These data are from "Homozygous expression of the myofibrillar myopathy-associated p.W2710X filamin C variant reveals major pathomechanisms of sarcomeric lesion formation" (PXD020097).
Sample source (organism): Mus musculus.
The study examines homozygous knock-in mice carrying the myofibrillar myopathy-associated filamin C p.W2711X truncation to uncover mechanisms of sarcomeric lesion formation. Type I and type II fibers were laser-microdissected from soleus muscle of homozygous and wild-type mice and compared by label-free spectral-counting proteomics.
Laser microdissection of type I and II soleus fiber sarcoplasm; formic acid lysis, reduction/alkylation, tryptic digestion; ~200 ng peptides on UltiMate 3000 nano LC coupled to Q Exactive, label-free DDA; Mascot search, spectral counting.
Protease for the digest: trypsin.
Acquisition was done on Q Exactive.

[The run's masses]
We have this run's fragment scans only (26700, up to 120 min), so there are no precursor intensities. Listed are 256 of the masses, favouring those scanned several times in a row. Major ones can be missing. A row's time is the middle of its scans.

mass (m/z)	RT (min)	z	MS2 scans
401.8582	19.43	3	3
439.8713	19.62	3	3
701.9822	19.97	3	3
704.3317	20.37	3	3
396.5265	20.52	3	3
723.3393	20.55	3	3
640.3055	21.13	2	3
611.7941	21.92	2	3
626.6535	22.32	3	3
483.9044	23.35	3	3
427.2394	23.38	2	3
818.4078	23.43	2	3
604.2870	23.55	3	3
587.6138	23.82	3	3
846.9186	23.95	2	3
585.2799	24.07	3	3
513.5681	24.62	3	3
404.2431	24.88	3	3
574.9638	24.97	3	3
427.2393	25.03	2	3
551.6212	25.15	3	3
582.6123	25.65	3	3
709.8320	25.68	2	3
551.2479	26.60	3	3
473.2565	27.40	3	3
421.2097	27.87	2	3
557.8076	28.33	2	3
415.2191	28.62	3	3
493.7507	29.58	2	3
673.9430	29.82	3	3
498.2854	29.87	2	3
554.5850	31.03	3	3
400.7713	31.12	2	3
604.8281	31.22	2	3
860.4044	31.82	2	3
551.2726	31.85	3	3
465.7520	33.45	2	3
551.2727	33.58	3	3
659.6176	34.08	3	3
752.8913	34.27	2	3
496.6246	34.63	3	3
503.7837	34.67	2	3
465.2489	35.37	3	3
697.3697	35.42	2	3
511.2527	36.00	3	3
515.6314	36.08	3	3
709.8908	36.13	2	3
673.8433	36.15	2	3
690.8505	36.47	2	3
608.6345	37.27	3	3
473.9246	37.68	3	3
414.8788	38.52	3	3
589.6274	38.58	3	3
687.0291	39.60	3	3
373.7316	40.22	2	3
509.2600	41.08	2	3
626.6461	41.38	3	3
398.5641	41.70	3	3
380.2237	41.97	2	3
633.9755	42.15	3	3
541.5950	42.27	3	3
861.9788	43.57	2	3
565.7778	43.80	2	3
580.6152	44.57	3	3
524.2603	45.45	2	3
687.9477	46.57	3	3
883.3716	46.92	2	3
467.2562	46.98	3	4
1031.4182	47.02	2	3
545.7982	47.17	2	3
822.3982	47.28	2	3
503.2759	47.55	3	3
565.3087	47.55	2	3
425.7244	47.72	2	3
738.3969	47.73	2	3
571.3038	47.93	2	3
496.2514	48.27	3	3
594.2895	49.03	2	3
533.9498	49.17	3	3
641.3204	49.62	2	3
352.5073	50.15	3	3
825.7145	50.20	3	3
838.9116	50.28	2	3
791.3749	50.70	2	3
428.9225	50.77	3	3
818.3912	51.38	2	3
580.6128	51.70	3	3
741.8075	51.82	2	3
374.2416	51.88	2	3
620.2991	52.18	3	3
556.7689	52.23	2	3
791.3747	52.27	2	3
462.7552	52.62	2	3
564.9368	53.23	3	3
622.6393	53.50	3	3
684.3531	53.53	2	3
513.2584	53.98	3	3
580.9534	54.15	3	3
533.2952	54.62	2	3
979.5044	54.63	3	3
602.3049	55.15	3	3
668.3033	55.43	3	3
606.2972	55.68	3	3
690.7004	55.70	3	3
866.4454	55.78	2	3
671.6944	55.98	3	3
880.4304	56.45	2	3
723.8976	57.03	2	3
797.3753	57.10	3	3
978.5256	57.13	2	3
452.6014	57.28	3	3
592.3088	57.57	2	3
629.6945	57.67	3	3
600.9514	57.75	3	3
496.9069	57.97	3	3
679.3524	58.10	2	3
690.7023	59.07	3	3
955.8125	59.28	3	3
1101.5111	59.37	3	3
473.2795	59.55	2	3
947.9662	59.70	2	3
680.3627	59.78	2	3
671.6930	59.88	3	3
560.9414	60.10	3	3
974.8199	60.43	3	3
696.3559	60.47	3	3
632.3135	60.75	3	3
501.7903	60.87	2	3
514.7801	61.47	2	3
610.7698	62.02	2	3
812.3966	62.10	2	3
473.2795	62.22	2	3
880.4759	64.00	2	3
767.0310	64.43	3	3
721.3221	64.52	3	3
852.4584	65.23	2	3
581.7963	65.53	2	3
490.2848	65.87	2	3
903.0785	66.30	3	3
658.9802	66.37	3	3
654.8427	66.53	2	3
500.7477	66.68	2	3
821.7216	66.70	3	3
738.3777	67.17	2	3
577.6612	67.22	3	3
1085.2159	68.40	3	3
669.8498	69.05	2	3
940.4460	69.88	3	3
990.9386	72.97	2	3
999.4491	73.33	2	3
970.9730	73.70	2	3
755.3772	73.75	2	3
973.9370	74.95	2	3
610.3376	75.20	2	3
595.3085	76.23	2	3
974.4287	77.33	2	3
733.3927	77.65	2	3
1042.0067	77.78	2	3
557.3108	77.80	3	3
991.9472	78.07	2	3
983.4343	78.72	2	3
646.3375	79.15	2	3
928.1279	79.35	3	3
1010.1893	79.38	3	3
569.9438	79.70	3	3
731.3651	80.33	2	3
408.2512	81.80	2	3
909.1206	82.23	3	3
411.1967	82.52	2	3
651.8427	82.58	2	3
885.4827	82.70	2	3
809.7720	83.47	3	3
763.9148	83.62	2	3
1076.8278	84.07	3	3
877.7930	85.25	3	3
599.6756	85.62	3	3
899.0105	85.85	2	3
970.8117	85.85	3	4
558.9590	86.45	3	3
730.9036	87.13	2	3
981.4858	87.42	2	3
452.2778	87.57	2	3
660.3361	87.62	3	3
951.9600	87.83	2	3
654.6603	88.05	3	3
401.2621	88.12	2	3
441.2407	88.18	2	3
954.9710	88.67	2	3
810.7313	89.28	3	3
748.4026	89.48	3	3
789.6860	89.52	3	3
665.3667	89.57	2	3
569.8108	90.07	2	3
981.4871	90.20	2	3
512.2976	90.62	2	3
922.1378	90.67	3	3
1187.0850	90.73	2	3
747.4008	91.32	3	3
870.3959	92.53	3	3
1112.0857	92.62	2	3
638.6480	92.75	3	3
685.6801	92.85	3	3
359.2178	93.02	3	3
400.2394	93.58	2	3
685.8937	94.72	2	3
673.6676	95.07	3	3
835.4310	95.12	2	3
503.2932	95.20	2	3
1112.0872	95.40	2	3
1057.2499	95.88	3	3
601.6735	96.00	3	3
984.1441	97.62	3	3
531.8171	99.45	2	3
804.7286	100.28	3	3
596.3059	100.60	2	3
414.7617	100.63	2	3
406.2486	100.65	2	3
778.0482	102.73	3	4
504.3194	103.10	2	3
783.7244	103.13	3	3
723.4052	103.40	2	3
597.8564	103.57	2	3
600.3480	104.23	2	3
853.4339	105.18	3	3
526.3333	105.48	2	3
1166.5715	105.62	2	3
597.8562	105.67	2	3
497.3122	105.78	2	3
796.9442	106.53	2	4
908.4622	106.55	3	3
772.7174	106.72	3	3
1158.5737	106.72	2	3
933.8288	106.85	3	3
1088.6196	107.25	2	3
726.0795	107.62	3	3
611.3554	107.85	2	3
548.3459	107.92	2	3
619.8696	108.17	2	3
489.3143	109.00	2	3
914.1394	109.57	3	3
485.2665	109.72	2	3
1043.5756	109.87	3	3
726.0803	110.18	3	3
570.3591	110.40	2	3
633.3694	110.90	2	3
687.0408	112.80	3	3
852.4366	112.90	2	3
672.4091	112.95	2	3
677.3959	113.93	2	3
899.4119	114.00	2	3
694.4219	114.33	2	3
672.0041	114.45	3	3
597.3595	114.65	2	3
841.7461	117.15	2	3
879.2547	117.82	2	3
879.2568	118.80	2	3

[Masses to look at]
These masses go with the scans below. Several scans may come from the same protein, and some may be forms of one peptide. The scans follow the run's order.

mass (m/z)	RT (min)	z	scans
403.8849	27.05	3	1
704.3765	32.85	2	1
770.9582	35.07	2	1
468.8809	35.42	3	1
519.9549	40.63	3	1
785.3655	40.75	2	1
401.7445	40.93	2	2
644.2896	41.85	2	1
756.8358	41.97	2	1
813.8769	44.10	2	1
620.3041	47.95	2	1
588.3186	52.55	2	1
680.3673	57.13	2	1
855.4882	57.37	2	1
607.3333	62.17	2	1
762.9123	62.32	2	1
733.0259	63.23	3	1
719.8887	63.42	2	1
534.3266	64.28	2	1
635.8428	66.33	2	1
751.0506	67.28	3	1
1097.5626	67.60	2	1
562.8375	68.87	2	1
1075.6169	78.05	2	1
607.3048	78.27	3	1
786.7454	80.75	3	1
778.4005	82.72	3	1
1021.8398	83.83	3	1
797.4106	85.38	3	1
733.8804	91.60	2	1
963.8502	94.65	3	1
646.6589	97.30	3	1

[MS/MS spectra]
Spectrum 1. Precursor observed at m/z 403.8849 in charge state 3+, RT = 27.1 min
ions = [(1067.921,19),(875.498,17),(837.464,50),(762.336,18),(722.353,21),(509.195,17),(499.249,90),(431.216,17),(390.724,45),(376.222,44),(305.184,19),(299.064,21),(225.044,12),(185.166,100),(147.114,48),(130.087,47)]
Best candidate: LVC(cam)GPH(cam)IASAK
Est. probability: 0.70
Other candidates: none of these, probability 0.30
Protein: Titin (Ttn, A2ASS6), if the peptide is right
Peak identities: 185.166: a2 | 499.249: y9++ | 837.464: y8 | 147.114: y1 | 130.087: y1-NH3 | 390.724: y7++ | 376.222: y4 | 305.184: y3 | 509.195: int. C(cam)GPH(cam)

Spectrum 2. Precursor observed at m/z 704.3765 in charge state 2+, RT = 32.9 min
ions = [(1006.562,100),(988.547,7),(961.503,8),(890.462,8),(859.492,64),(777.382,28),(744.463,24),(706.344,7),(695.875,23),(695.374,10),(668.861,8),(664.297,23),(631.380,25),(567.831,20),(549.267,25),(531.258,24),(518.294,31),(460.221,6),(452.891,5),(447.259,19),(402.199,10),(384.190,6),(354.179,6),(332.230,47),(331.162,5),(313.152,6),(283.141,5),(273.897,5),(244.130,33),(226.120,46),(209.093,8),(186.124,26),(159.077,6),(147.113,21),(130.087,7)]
Best candidate: ASDKFDIIADGKK
Est. probability: 0.99
Protein: Titin (Ttn, A2ASS6)
Peak identities: 1006.562: y9 | 859.492: y8 | 332.230: y3 | 244.130: int. DK | 518.294: y5 | 777.382: b7 | 186.124: int. GK | 549.267: b5 | 631.380: y6 | 531.258: b5-H2O | 744.463: y7 | 664.297: b6 | 147.113: y1 | 567.831: y10++ | 447.259: y4 | 402.199: b4 | 695.374: precursor-H2O++ | 890.462: b8 | 961.503: b9 | 668.861: y12++ | 988.547: y9-H2O | 130.087: y1-NH3 | 313.152: int. SDK-H2O | 159.077: b2 | 384.190: b4-H2O | 331.162: int. SDK

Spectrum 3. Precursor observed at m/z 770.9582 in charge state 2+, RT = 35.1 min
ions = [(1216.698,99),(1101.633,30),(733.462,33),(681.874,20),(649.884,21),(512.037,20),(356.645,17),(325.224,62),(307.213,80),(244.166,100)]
Best candidate: KPVPEEKPPVPVPK
Est. probability: 0.90
Protein: Titin (Ttn, A2ASS6)
Peak identities: 244.166: y2 | 1216.698: y11 | 307.213: b3-H2O | 325.224: b3 | 733.462: y7 | 1101.633: b10

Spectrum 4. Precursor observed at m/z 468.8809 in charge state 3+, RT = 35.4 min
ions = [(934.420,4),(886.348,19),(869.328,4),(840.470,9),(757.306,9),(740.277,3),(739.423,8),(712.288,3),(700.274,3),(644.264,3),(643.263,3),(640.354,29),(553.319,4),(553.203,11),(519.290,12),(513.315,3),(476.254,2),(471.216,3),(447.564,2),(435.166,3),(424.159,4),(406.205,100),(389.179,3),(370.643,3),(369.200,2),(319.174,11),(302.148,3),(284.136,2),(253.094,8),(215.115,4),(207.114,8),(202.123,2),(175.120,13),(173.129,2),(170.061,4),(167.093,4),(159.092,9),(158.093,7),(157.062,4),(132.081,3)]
Best candidate: WFHDGNEISSGR
Est. probability: 0.99
Protein: Titin (Ttn, A2ASS6)
Peak identities: 406.205: y4 | 886.348: b7 | 175.120: y1 | 519.290: y5 | 319.174: y3 | 159.092: W immonium | 757.306: b6 | 253.094: int. HD | 158.093: y1-NH3 | 215.115: y2-NH3 | 869.328: b7-NH3 | 424.159: int. HDGN | 934.420: y9 | 740.277: b6-NH3 | 389.179: y4-NH3 | 471.216: b3 | 302.148: y3-NH3 | 643.263: b5 | 370.643: b6-NH3++ | 435.166: b7-NH3++

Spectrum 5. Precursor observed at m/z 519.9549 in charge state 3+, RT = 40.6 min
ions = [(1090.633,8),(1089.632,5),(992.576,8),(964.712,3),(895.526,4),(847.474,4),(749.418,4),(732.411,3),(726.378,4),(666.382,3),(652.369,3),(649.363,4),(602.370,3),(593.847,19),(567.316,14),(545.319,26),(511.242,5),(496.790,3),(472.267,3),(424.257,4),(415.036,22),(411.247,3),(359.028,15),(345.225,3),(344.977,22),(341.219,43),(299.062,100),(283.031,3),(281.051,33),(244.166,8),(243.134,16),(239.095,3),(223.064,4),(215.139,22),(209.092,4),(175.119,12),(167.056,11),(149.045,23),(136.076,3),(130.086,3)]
Best candidate: IEEPPPTKVPEPPK
Est. probability: 0.99
Protein: Titin (Ttn, A2ASS6)
Peak identities: 341.219: y3 | 545.319: y10++ | 215.139: a2 | 593.847: y11++ | 243.134: b2 | 567.316: y5 | 992.576: y9 | 244.166: y2 | 1089.632: y10 | 424.257: int. PPTK | 895.526: y8 | 652.369: int. PTKVPE | 496.790: y9++ | 130.086: y1-NH3 | 666.382: y6

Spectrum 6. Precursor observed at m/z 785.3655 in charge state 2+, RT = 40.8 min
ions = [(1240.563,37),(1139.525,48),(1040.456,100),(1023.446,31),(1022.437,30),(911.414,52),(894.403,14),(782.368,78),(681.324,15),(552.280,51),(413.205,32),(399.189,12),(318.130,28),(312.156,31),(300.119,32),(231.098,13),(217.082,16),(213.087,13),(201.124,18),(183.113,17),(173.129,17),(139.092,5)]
Best candidate: LSETVEETEGNSFK
Est. probability: 0.99
Protein: Titin (Ttn, A2ASS6)
Peak identities: 1040.456: y9 | 782.368: y7 | 911.414: y8 | 552.280: y5 | 1139.525: y10 | 1240.563: y11 | 413.205: b4-H2O | 300.119: int. SET-H2O | 312.156: b3-H2O | 1023.446: y9-H2O 13C | 1022.437: y9-H2O | 318.130: int. SET | 201.124: b2 | 183.113: b2-H2O | 173.129: a2 | 217.082: int. SE | 681.324: y6 | 213.087: int. ET-H2O | 231.098: int. ET

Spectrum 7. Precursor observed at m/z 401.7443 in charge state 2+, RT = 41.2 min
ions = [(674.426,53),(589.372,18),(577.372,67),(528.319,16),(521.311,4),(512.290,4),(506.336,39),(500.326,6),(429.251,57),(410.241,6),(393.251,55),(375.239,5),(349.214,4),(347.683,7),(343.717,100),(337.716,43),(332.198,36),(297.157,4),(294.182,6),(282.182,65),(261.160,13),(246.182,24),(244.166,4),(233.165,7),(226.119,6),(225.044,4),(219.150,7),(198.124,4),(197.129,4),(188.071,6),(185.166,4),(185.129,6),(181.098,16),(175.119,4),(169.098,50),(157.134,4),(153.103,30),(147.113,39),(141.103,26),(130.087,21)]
Best candidate: (cam)-APAIFVK
Est. probability: 0.85
Other candidates: none of these, probability 0.15
Protein: Titin (Ttn, A2ASS6)
Peak identities: 577.372: y5 | 282.182: int. PAI | 429.251: int. PAIF | 393.251: y3 | 674.426: y6 | 169.098: int. PA | 337.716: y6++ | 147.113: y1 | 506.336: y4 | 332.198: int. AIF | 141.103: int. PA-CO | 246.182: y2 | 130.087: y1-NH3 | 528.319: int. PAIFV | 261.160: int. IF | 233.165: int. IF-CO | 410.241: b4 | 226.119: b2 | 185.129: int. AI | 375.239: y3-H2O | 198.124: a2 | 297.157: b3 | 157.134: int. AI-CO

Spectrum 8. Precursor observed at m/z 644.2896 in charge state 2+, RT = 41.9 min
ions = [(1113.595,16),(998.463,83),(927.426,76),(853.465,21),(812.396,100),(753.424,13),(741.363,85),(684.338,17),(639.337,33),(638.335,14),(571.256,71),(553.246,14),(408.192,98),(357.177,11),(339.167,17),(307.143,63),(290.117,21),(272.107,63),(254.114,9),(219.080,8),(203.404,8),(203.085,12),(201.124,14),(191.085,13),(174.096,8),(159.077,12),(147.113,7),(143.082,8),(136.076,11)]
Best candidate: ASMADAGLYTC(cam)K
Est. probability: 0.99
Protein: Titin (Ttn, A2ASS6)
Peak identities: 812.396: y7 | 408.192: y3 | 741.363: y6 | 998.463: y9 | 927.426: y8 | 571.256: y4 | 307.143: y2 | 272.107: b3-H2O | 290.117: b3 | 684.338: y5 | 553.246: y4-H2O | 191.085: int. SM-CO | 203.085: int. MA | 159.077: b2 | 136.076: Y immonium | 357.177: int. DAGL | 219.080: int. SM | 147.113: y1

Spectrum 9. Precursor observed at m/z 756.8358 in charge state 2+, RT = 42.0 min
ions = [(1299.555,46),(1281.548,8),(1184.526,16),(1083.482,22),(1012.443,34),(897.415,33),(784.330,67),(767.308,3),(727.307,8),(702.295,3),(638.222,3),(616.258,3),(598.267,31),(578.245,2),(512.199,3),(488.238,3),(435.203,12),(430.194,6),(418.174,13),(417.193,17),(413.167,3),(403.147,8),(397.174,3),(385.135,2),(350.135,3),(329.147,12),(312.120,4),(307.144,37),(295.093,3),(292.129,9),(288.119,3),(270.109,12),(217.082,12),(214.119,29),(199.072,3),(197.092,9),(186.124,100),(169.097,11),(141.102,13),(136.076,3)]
Best candidate: NVDTADIGEYQC(cam)K
Est. probability: 0.99
Protein: Titin (Ttn, A2ASS6)
Peak identities: 186.124: a2 | 784.330: y6 | 1299.555: y11 | 307.144: y2 | 1012.443: y8 | 897.415: y7 | 598.267: y4 | 214.119: b2 | 1083.482: y9 | 417.193: y3-H2O | 1184.526: y10 | 418.174: y3-NH3 | 435.203: y3 | 270.109: int. DTA-H2O | 329.147: b3 | 217.082: int. DT | 197.092: b2-NH3 | 292.129: int. YQ | 403.147: int. DTAD | 1281.548: y11-H2O | 727.307: y5 | 430.194: b4 | 312.120: b3-NH3 | 413.167: b4-NH3 | 288.119: int. DTA | 199.072: int. DT-H2O | 350.135: int. GEY | 616.258: b6 | 767.308: y6-NH3 | 136.076: Y immonium

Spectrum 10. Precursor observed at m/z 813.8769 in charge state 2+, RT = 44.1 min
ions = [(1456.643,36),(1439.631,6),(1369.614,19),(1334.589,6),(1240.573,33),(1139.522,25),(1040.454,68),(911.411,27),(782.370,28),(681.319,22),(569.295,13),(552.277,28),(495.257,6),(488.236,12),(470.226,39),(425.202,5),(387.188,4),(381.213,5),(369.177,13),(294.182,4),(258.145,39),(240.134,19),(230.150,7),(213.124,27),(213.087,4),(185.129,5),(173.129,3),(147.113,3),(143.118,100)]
Compared with scan 6, the neutral mass is about 57.02 Da heavier. Shared peaks include that scan's y5, y6, y7, y8, y9, y10 and y11. Shifted by that mass: that scan's b2 to 258.145.
Best candidate: (cam)-LSETVEETEGNSFK
Est. probability: 0.85
Other candidates: none of these, probability 0.15
Protein: Titin (Ttn, A2ASS6)
Peak identities: 143.118: a1 | 1040.454: y9 | 470.226: b4-H2O | 258.145: b2 | 1456.643: y13 | 1240.573: y11 | 552.277: y5 | 782.370: y7 | 911.411: y8 | 1139.522: y10 | 681.319: y6 | 240.134: b2-H2O | 1369.614: y12 | 369.177: b3-H2O | 569.295: b5-H2O | 488.236: b4 | 230.150: a2 | 495.257: y4 | 1439.631: y13-NH3 | 381.213: y3 | 387.188: b3 | 294.182: y2 | 147.113: y1

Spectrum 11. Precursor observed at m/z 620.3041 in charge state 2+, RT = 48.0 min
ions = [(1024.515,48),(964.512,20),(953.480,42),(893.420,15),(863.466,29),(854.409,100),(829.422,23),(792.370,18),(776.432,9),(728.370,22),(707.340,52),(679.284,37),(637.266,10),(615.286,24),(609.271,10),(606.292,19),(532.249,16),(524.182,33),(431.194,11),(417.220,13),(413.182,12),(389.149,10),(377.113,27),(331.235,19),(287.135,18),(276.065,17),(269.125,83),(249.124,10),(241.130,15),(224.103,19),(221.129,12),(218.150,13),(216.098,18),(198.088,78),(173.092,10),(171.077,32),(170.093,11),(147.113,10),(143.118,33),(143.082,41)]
Best candidate: (cam)-GTAVFTC(cam)DIAK
Est. probability: 0.65
Other candidates: none of these, probability 0.35
Protein: Titin (Ttn, A2ASS6), if the peptide is right
Peak identities: 854.409: y7 | 269.125: b3-H2O | 198.088: b2-H2O | 707.340: y6 | 1024.515: y9 | 953.480: y8 | 524.182: int. FTC(cam)D | 377.113: int. TC(cam)D | 606.292: y5 | 331.235: y3 | 287.135: b3 | 216.098: b2 | 276.065: int. C(cam)D | 218.150: y2 | 221.129: int. FT-CO | 173.092: int. TA | 389.149: int. C(cam)DI | 249.124: int. FT | 147.113: y1

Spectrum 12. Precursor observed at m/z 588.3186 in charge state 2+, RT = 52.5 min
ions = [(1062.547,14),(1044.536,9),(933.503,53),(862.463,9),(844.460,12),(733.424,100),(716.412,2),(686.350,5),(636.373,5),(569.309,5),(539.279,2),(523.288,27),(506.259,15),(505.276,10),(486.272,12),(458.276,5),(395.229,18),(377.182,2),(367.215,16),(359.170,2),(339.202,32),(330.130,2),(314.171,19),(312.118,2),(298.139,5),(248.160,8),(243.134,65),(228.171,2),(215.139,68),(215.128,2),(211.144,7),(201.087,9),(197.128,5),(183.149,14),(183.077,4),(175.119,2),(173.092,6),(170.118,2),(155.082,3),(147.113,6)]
Best candidate: IEAEPIQFTK
Est. probability: 0.99
Protein: Titin (Ttn, A2ASS6)
Peak identities: 733.424: y6 | 215.139: a2 | 243.134: b2 | 933.503: y8 | 339.202: int. PIQ | 523.288: y4 | 314.171: b3 | 395.229: y3 | 367.215: y6++ | 506.259: y4-NH3 | 1062.547: y9 | 183.149: int. PI-CO | 486.272: int. PIQF | 844.460: y7-H2O | 505.276: y4-H2O | 1044.536: y9-H2O | 862.463: y7 | 201.087: int. EA | 248.160: y2 | 211.144: int. PI | 147.113: y1 | 173.092: int. EA-CO | 636.373: y5 | 298.139: int. AEP | 183.077: int. EA-H2O | 330.130: int. EAE | 359.170: int. QFT-H2O | 377.182: int. QFT | 312.118: int. EAE-H2O

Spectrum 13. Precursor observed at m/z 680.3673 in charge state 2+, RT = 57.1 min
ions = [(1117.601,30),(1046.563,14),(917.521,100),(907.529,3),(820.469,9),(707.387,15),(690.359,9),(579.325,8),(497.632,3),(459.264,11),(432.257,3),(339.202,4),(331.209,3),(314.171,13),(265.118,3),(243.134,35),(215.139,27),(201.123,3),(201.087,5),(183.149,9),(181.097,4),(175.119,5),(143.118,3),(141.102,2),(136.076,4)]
Relative to scan 12, the neutral mass is about 184.10 Da heavier. Recurring here: that scan's b2 and b3. Moved by the same mass: scan 12's y1 to 331.209 (y2 here), y2 to 432.257 (y3 here), y3 to 579.325 (y4 here), y4 to 707.387 (y5 here), y5 to 820.469 (y6 here).
Best candidate: IEAEPIQFTK(fo)R
Est. probability: 0.90
Protein: Titin (Ttn, A2ASS6)
Peak identities: 917.521: y7 | 243.134: b2 | 1117.601: y9 | 215.139: a2 | 707.387: y5 | 1046.563: y8 | 314.171: b3 | 459.264: y7++ | 820.469: y6 | 690.359: y5-NH3 | 579.325: y4 | 201.087: int. EA | 175.119: y1 | 339.202: int. PIQ | 432.257: y3 | 331.209: y2

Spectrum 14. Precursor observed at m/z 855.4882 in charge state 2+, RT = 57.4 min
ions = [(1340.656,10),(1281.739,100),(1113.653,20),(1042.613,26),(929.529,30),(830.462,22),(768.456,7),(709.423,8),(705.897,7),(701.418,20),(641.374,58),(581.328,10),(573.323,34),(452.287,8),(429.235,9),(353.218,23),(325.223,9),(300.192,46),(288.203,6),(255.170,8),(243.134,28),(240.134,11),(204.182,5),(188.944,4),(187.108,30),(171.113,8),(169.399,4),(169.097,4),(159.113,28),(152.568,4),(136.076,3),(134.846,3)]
Best candidate: SVLEPAAIVEKPESIK
Est. probability: 0.99
Protein: Titin (Ttn, A2ASS6)
Peak identities: 1281.739: y12 | 641.374: y12++ | 300.192: b3 | 573.323: y5 | 929.529: y8 | 187.108: b2 | 243.134: int. LE | 159.113: a2 | 1042.613: y9 | 353.218: int. PAAI | 830.462: y7 | 701.418: y6 | 1113.653: y10 | 240.134: int. PAA | 581.328: int. PAAIVE | 429.235: b4 | 452.287: int. PAAIV | 705.897: y13++ | 169.097: b2-H2O

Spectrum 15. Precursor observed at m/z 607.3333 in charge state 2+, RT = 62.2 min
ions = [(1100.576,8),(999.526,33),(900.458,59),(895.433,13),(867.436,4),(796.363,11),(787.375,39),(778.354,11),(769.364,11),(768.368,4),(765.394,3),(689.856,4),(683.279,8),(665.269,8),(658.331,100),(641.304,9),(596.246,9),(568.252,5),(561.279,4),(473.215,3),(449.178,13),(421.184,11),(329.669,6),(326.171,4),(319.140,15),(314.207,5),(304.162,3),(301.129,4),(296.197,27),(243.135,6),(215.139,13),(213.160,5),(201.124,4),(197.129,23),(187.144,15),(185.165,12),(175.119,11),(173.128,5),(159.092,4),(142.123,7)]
Best candidate: LTVIEPAWER
Est. probability: 0.99
Protein: Titin (Ttn, A2ASS6)
Peak identities: 658.331: y5 | 900.458: y7 | 787.375: y6 | 999.526: y8 | 296.197: b3-H2O | 197.129: b2-H2O | 187.144: a2 | 215.139: b2 | 185.165: int. VI-CO | 175.119: y1 | 769.364: y6-H2O | 641.304: y5-NH3 | 1100.576: y9 | 329.669: y5++ | 243.135: int. IE | 173.128: int. TV-CO | 213.160: int. VI | 314.207: b3 | 159.092: W immonium | 201.124: int. TV | 561.279: y4 | 304.162: y2 | 473.215: y3-NH3

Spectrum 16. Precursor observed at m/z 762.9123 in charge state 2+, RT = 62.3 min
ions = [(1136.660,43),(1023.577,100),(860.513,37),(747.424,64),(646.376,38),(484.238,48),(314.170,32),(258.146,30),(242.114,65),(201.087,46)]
Best candidate: STAELYLTTK(fo)EIK
Est. probability: 0.35
Other candidates: none of these, probability 0.65
Protein: Titin (Ttn, A2ASS6), if the peptide is right
Peak identities: 1023.577: y8 | 242.114: b3-H2O | 747.424: y6 | 484.238: b5-H2O | 201.087: int. AE | 1136.660: y9 | 646.376: y5 | 860.513: y7 | 314.170: int. AEL | 258.146: int. TK(fo)

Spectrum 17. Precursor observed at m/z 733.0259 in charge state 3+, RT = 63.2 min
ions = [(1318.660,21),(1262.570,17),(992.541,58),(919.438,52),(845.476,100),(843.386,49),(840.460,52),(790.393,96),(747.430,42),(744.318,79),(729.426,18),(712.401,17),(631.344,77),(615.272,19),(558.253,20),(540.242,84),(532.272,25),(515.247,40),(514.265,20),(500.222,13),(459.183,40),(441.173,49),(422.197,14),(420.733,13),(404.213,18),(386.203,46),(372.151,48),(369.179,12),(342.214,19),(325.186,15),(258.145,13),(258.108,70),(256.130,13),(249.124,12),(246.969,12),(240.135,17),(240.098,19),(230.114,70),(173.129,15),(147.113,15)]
Best candidate: (cam)-AENSVGEVSSSTFLTVQEQK
Est. probability: 0.75
Other candidates: none of these, probability 0.25
Protein: Titin (Ttn, A2ASS6), if the peptide is right
Peak identities: 845.476: y7 | 540.242: b5-H2O | 744.318: b7 | 631.344: y5 | 230.114: a2 | 258.108: b2 | 992.541: y8 | 843.386: b8 | 441.173: b4-H2O | 372.151: b3 | 386.203: y3-H2O | 515.247: y4-NH3 | 459.183: b4 | 532.272: y4 | 514.265: y4-H2O | 558.253: b5 | 240.098: b2-H2O | 615.272: b6 | 404.213: y3 | 147.113: y1 | 258.145: y2-NH3 | 249.124: int. TF

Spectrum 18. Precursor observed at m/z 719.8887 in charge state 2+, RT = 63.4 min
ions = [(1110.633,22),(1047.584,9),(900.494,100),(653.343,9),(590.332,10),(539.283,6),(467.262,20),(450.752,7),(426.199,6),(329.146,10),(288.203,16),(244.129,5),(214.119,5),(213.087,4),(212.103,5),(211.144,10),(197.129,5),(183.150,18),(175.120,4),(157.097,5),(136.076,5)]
Best candidate: VGGDPIPNVK(fo)WTK
Est. probability: 0.85
Other candidates: none of these, probability 0.15
Protein: Titin (Ttn, A2ASS6)
Peak identities: 900.494: y7 | 1110.633: y9 | 467.262: int. PNVK(fo) | 183.150: int. PI-CO | 211.144: int. PI | 329.146: b4 | 590.332: y4 | 653.343: int. PNVK(fo)W | 450.752: y7++ | 426.199: b5 | 539.283: b6 | 212.103: int. PN | 214.119: b3 | 157.097: b2 | 213.087: int. DP

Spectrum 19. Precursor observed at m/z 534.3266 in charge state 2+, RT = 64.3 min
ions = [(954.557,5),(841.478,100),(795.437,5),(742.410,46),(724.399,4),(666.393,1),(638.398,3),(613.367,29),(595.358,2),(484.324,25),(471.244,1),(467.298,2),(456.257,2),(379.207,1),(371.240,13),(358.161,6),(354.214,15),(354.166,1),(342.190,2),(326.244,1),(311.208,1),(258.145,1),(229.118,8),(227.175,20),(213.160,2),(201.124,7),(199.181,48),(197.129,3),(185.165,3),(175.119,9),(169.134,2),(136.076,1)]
Best candidate: LIVEELPVR
Est. probability: 0.99
Protein: Titin (Ttn, A2ASS6)
Peak identities: 841.478: y7 | 199.181: a2 | 742.410: y6 | 613.367: y5 | 484.324: y4 | 227.175: b2 | 354.214: y3-NH3 | 371.240: y3 | 175.119: y1 | 229.118: int. VE | 201.124: int. VE-CO | 358.161: int. VEE | 954.557: y8 | 724.399: y6-H2O | 197.129: int. PV | 185.165: int. IV-CO | 169.134: int. PV-CO | 467.298: y4-NH3 | 213.160: int. IV | 595.358: y5-H2O | 471.244: int. IVEE | 326.244: b3

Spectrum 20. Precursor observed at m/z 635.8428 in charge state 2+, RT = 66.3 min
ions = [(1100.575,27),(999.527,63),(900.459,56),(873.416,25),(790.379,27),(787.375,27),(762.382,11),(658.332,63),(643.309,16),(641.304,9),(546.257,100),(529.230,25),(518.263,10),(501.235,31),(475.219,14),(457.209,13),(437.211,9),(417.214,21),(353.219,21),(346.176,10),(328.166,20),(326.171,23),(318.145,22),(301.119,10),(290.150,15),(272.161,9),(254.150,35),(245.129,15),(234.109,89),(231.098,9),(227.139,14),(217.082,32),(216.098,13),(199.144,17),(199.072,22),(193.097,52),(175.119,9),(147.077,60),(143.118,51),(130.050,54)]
Relative to scan 15, the neutral mass is about 57.02 Da heavier. The peaks in common include that scan's y1, y5, y6, y7, y8 and y9. Moved by the same mass: scan 15's b2 to 272.161.
Best candidate: (cam)-LTVIEPAWER
Est. probability: 0.85
Other candidates: none of these, probability 0.15
Protein: Titin (Ttn, A2ASS6)
Peak identities: 658.332: y5 | 999.527: y8 | 900.459: y7 | 143.118: a1 | 254.150: b2-H2O | 787.375: y6 | 1100.575: y9 | 353.219: b3-H2O | 272.161: b2 | 175.119: y1 | 641.304: y5-NH3

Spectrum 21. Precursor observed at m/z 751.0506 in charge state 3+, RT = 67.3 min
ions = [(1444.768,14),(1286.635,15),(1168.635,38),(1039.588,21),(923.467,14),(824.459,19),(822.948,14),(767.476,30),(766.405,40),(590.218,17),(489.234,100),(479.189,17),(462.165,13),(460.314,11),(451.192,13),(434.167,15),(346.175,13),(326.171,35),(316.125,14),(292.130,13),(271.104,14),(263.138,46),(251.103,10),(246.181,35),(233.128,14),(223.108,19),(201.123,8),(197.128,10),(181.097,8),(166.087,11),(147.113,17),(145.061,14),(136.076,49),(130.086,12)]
Best candidate: SGGNYQISYLENSAH(cam)LTIVK
Est. probability: 0.75
Other candidates: none of these, probability 0.25
Protein: Titin (Ttn, A2ASS6), if the peptide is right
Peak identities: 136.076: Y immonium | 766.405: y13++ | 1168.635: y10 | 246.181: y2 | 767.476: y6 | 1039.588: y9 | 223.108: int. SY-CO | 479.189: b5 | 147.113: y1 | 590.218: b6-NH3 | 822.948: y14++ | 316.125: b4 | 1444.768: y12 | 145.061: b2 | 451.192: a5 | 462.165: b5-NH3 | 292.130: int. YQ | 130.086: y1-NH3 | 460.314: y4 | 251.103: int. SY | 201.123: int. IS

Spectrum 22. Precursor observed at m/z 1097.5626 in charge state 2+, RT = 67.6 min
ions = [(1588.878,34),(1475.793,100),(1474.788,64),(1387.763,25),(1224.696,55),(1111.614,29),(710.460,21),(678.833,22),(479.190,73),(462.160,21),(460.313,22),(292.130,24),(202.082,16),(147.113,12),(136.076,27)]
Best candidate: SGGNYQISYLENSAHLTIVK
Est. probability: 0.90
Protein: Titin (Ttn, A2ASS6)
Peak identities: 1475.793: y13 13C | 479.190: b5 | 1474.788: y13 | 1224.696: y11 | 1111.614: y10 | 136.076: Y immonium | 1387.763: y12 | 292.130: int. YQ | 460.313: y4 | 462.160: b5-NH3 | 710.460: y6 | 202.082: b3 | 147.113: y1

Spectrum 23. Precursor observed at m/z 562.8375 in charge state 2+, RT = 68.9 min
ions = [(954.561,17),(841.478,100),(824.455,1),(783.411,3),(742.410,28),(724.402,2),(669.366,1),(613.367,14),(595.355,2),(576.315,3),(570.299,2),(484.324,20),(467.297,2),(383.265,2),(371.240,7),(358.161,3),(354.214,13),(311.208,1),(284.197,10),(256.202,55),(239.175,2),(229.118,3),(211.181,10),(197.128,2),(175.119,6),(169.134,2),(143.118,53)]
Compared with scan 19, the neutral mass is about 57.02 Da heavier. The peaks in common include scan 19's y1, y3, y4, y5, y6, y7 and y8. Moved by the same mass: that scan's b2 to 284.197, b3 to 383.265.
Best candidate: (cam)-LIVEELPVR
Est. probability: 0.90
Protein: Titin (Ttn, A2ASS6)
Peak identities: 841.478: y7 | 256.202: a2 | 143.118: a1 | 742.410: y6 | 484.324: y4 | 954.561: y8 | 613.367: y5 | 354.214: y3-NH3 | 284.197: b2 | 371.240: y3 | 175.119: y1 | 358.161: int. VEE | 229.118: int. VE | 724.402: y6-H2O | 467.297: y4-NH3 | 197.128: int. PV | 169.134: int. PV-CO | 383.265: b3 | 595.355: y5-H2O | 824.455: y7-NH3

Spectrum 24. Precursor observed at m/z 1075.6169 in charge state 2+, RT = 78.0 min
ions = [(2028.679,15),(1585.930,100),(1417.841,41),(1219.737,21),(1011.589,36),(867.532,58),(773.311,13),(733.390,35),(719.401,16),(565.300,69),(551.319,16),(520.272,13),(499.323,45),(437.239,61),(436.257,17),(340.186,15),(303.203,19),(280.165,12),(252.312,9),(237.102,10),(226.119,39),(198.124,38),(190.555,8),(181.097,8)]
Best candidate: (cam)-APPIEPAPTPIAAPVTAPVVGK
Est. probability: 0.40
Other candidates: none of these, probability 0.60
Protein: Titin (Ttn, A2ASS6), if the peptide is right
Peak identities: 1585.930: y17 | 565.300: b5 | 437.239: int. PPIE | 867.532: y9 | 499.323: y5 | 1417.841: y15 | 226.119: b2 | 198.124: a2 | 1011.589: y21++ | 733.390: b7 | 1219.737: y13 | 303.203: y3 | 436.257: b4 | 551.319: int. PTPIAA | 340.186: int. PIE

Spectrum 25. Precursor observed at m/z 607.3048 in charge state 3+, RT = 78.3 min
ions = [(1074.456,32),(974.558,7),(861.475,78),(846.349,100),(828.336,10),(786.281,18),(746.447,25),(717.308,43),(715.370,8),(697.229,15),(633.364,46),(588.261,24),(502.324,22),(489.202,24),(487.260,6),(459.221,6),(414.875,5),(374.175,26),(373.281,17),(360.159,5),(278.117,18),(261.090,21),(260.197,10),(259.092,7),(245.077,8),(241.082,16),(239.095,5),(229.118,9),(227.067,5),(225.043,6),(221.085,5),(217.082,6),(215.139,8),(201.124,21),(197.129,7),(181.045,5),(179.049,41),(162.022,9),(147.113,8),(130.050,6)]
Best candidate: KGSGEEEEIDIMELLK
Est. probability: 0.99
Protein: Titin (Ttn, A2ASS6)
Peak identities: 846.349: b8 | 861.475: y7 | 633.364: y5 | 717.308: b7 | 1074.456: b10 | 374.175: int. IME | 746.447: y6 | 588.261: b6 | 489.202: int. DIME | 502.324: y4 | 261.090: int. ME | 201.124: int. ID-CO | 373.281: y3 | 241.082: int. EE-H2O | 260.197: y2 | 828.336: b8-H2O | 229.118: int. ID | 147.113: y1 | 974.558: y8 | 259.092: int. EE | 487.260: int. IMEL | 459.221: b5 | 360.159: int. DIM

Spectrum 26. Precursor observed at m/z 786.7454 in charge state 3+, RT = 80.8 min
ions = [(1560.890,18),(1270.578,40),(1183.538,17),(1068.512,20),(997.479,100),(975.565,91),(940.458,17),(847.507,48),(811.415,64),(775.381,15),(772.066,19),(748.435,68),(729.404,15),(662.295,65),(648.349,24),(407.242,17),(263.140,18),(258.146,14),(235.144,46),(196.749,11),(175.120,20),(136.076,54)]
Best candidate: K(fo)LHIIDVQLSDAGEYTC(cam)VLR
Est. probability: 0.55
Other candidates: (fo)-KLHIIDVQLSDAGEYTC(cam)VLR, probability 0.35
The doubt is over which residue is modified.
Protein: Titin (Ttn, A2ASS6)
Peak identities (top candidate): 997.479: y8 | 975.565: b8 | 748.435: b6 | 811.415: y6 | 136.076: Y immonium | 847.507: b7 | 1270.578: y11 | 648.349: y5 | 175.120: y1 | 1068.512: y9 | 940.458: y7 | 1183.538: y10 | 407.242: b3

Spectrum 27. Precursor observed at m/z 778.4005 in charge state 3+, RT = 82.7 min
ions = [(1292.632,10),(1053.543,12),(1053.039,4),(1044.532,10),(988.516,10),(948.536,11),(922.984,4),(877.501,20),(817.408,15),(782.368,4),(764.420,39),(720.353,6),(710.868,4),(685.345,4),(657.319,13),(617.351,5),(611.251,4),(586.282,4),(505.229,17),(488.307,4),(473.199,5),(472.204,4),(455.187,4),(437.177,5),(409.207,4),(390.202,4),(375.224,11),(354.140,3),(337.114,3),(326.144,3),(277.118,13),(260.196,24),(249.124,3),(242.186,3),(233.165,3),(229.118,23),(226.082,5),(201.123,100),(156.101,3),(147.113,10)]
Best candidate: DIENQTVLKDNDAIFEIDIK
Est. probability: 0.99
Protein: Titin (Ttn, A2ASS6)
Peak identities: 201.123: a2 | 764.420: y6 | 260.196: y2 | 229.118: b2 | 877.501: y7 | 505.229: int. FEID | 277.118: int. FE | 948.536: y8 | 375.224: y3 | 988.516: y17++ | 1292.632: y11 | 147.113: y1 | 1044.532: y18-NH3++ | 473.199: int. ENQT | 617.351: y5 | 782.368: b7-H2O | 710.868: y12++ | 1053.039: y18++ | 922.984: y16-NH3++ | 472.204: b4 | 488.307: y4 | 390.202: int. IFE | 249.124: int. FE-CO | 242.186: y2-H2O

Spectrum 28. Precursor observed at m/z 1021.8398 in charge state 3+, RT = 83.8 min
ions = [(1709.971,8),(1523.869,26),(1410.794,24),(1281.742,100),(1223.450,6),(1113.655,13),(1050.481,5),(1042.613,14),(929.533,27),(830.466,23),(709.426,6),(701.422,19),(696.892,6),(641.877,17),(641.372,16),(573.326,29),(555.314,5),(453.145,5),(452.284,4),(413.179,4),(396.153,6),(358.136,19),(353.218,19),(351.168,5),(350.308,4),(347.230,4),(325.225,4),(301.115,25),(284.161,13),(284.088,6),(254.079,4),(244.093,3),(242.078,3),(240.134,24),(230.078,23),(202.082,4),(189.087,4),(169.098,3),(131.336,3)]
Compared with scan 14, this peptide measures about 1353.54 Da heavier. The peaks in common include that scan's y5, y6, y7, y8, y9, y10, y12 and y12++.
Best candidate: NDAGMQEC(cam)YATLSVLEPAAIVEKPESIK
Est. probability: 0.99
Protein: Titin (Ttn, A2ASS6)
Peak identities: 1281.742: y12 | 573.326: y5 | 929.533: y8 | 1523.869: y14 | 301.115: b3 | 240.134: int. PAA | 1410.794: y13 | 230.078: b2 | 830.466: y7 | 701.422: y6 | 353.218: int. PAAI | 358.136: b4 | 641.877: y12++ 13C | 641.372: y12++ | 1042.613: y9 | 1113.655: y10 | 1709.971: y16 | 1223.450: b11-H2O | 696.892: y13-H2O++ | 284.088: b3-NH3 | 453.145: int. EC(cam)Y | 555.314: y5-H2O | 452.284: int. PAAIV | 202.082: a2 | 347.230: y3 | 244.093: int. DAG | 169.098: int. PA

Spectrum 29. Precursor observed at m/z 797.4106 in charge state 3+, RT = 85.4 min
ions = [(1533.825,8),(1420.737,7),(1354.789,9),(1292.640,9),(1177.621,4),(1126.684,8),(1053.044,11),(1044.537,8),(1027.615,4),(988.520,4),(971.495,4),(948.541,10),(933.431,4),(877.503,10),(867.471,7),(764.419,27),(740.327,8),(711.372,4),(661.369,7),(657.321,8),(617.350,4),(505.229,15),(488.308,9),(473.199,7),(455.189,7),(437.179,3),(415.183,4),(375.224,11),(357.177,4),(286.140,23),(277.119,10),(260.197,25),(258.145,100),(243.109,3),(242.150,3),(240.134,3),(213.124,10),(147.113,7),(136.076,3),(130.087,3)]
Compared with scan 27, this peptide measures about 57.03 Da heavier. The peaks in common include that scan's y4, y5, y6, y7, y8, y11, y17++ and y18++. Moved by the same mass: scan 27's b2 to 286.140.
Best candidate: (cam)-DIENQTVLKDNDAIFEIDIK
Est. probability: 0.65
Other candidates: D(cam)IENQTVLKDNDAIFEIDIK, probability 0.05; none of these, probability 0.30
The doubt is over which residue is modified.
Protein: Titin (Ttn, A2ASS6), if the peptide is right
Peak identities (top candidate): 258.145: a2 | 764.419: y6 | 260.197: y2 | 286.140: b2 | 505.229: int. FEID | 375.224: y3 | 1053.044: y18++ | 877.503: y7 | 277.119: int. FE | 948.541: y8 | 1292.640: y11 | 488.308: y4 | 1044.537: y18-NH3++ | 740.327: b6-H2O | 1533.825: y13 | 1420.737: y12 | 147.113: y1 | 867.471: y15++ | 473.199: int. ENQT | 415.183: b3 | 1177.621: y10 | 357.177: int. IEN | 617.350: y5 | 988.520: y17++ | 130.087: y1-NH3 | 243.109: int. NQ

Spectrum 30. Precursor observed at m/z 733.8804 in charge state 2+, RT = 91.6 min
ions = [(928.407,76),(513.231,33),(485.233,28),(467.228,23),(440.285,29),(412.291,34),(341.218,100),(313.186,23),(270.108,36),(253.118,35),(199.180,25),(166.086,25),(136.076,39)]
Best candidate: IINVVPGDSGVYSF
Est. probability: 0.90
Protein: Titin (Ttn, A2ASS6)
Peak identities: 341.218: b3 | 928.407: y9 | 136.076: Y immonium | 270.108: int. PGD | 253.118: y2 | 412.291: a4 | 513.231: int. PGDSGV | 440.285: b4 | 166.086: y1 | 199.180: a2 | 313.186: int. NVV

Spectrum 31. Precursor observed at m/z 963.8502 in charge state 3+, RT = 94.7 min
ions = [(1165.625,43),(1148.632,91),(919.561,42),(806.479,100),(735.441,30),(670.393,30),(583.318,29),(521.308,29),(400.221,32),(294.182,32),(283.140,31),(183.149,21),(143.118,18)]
Best candidate: DGKPLKDSPNIQTSFLDNIATLNIFK
Est. probability: 0.90
Protein: Titin (Ttn, A2ASS6)
Peak identities: 806.479: y7 | 1148.632: y10 | 1165.625: b11 | 919.561: y8 | 294.182: y2 | 400.221: int. NIAT | 283.140: b3-H2O | 735.441: y6 | 583.318: b11++ | 521.308: y4

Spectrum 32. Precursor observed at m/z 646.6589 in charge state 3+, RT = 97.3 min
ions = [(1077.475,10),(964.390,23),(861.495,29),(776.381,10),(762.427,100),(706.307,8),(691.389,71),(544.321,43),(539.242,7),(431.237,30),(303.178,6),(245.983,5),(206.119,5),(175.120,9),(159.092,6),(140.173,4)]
Best candidate: (cam)-DEKEFEELVAFIQQR
Est. probability: 0.55
Other candidates: DEK(cam)EFEELVAFIQQR, probability 0.05; none of these, probability 0.40
The doubt is over which residue is modified.
Protein: Titin (Ttn, A2ASS6), if the peptide is right
Peak identities (top candidate): 762.427: y6 | 691.389: y5 | 544.321: y4 | 431.237: y3 | 861.495: y7 | 964.390: b7 | 1077.475: b8 | 175.120: y1 | 706.307: b5 | 539.242: b8++ | 303.178: y2

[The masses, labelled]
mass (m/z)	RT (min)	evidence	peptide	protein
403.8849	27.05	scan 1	LVC(cam)GPH(cam)IASAK (uncertain)	Ttn, if the peptide is right
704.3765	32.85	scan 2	ASDKFDIIADGKK	Ttn
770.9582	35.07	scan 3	KPVPEEKPPVPVPK	Ttn
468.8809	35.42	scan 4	WFHDGNEISSGR	Ttn
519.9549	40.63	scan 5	IEEPPPTKVPEPPK	Ttn
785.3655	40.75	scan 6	LSETVEETEGNSFK	Ttn
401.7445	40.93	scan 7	(cam)-APAIFVK	Ttn
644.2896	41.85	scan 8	ASMADAGLYTC(cam)K	Ttn
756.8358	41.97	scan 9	NVDTADIGEYQC(cam)K	Ttn
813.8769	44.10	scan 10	(cam)-LSETVEETEGNSFK	Ttn
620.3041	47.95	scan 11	(cam)-GTAVFTC(cam)DIAK (uncertain)	Ttn, if the peptide is right
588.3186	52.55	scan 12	IEAEPIQFTK	Ttn
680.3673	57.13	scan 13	IEAEPIQFTK(fo)R	Ttn
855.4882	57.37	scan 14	SVLEPAAIVEKPESIK	Ttn
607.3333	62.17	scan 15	LTVIEPAWER	Ttn
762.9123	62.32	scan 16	STAELYLTTK(fo)EIK (only a guess)	Ttn, if the peptide is right
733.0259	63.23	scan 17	(cam)-AENSVGEVSSSTFLTVQEQK (uncertain)	Ttn, if the peptide is right
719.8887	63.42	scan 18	VGGDPIPNVK(fo)WTK	Ttn
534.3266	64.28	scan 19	LIVEELPVR	Ttn
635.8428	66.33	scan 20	(cam)-LTVIEPAWER	Ttn
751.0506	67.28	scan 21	SGGNYQISYLENSAH(cam)LTIVK (uncertain)	Ttn, if the peptide is right
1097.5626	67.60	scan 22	SGGNYQISYLENSAHLTIVK	Ttn
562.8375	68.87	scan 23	(cam)-LIVEELPVR	Ttn
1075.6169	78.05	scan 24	(cam)-APPIEPAPTPIAAPVTAPVVGK (only a guess)	Ttn, if the peptide is right
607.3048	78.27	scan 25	KGSGEEEEIDIMELLK	Ttn
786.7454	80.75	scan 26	K(fo)LHIIDVQLSDAGEYTC(cam)VLR (site uncertain)	Ttn
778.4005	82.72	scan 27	DIENQTVLKDNDAIFEIDIK	Ttn
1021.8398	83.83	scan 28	NDAGMQEC(cam)YATLSVLEPAAIVEKPESIK	Ttn
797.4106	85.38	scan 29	(cam)-DIENQTVLKDNDAIFEIDIK (uncertain)	Ttn, if the peptide is right
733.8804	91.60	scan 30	IINVVPGDSGVYSF	Ttn
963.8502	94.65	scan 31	DGKPLKDSPNIQTSFLDNIATLNIFK	Ttn
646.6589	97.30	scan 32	(cam)-DEKEFEELVAFIQQR (uncertain)	Ttn, if the peptide is right

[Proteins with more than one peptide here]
- Scans 2, 3, 4, 5, 6, 7, 8, 9, 10, 12, 13, 14, 15, 18, 19, 20, 22, 23, 25, 26, 27, 28, 30 and 31: 21 peptides of Titin (Ttn, A2ASS6). These scans cover residues 8348-8360, 8457-8484, 8533-8546, 8603-8614, 8754-8760, 8981-9006, 9083-9102, 9143-9156, 9200-9211, 9365-9377, 9457-9472, 9549-9568, 9628-9637, 9717-9727, 10447-10460, 10914-10927, 12963-12982, 12994-13002 and 13315-13327 of its 35213 residues. Scans 1, 11, 16, 17, 21, 24, 29 and 32 may belong here too.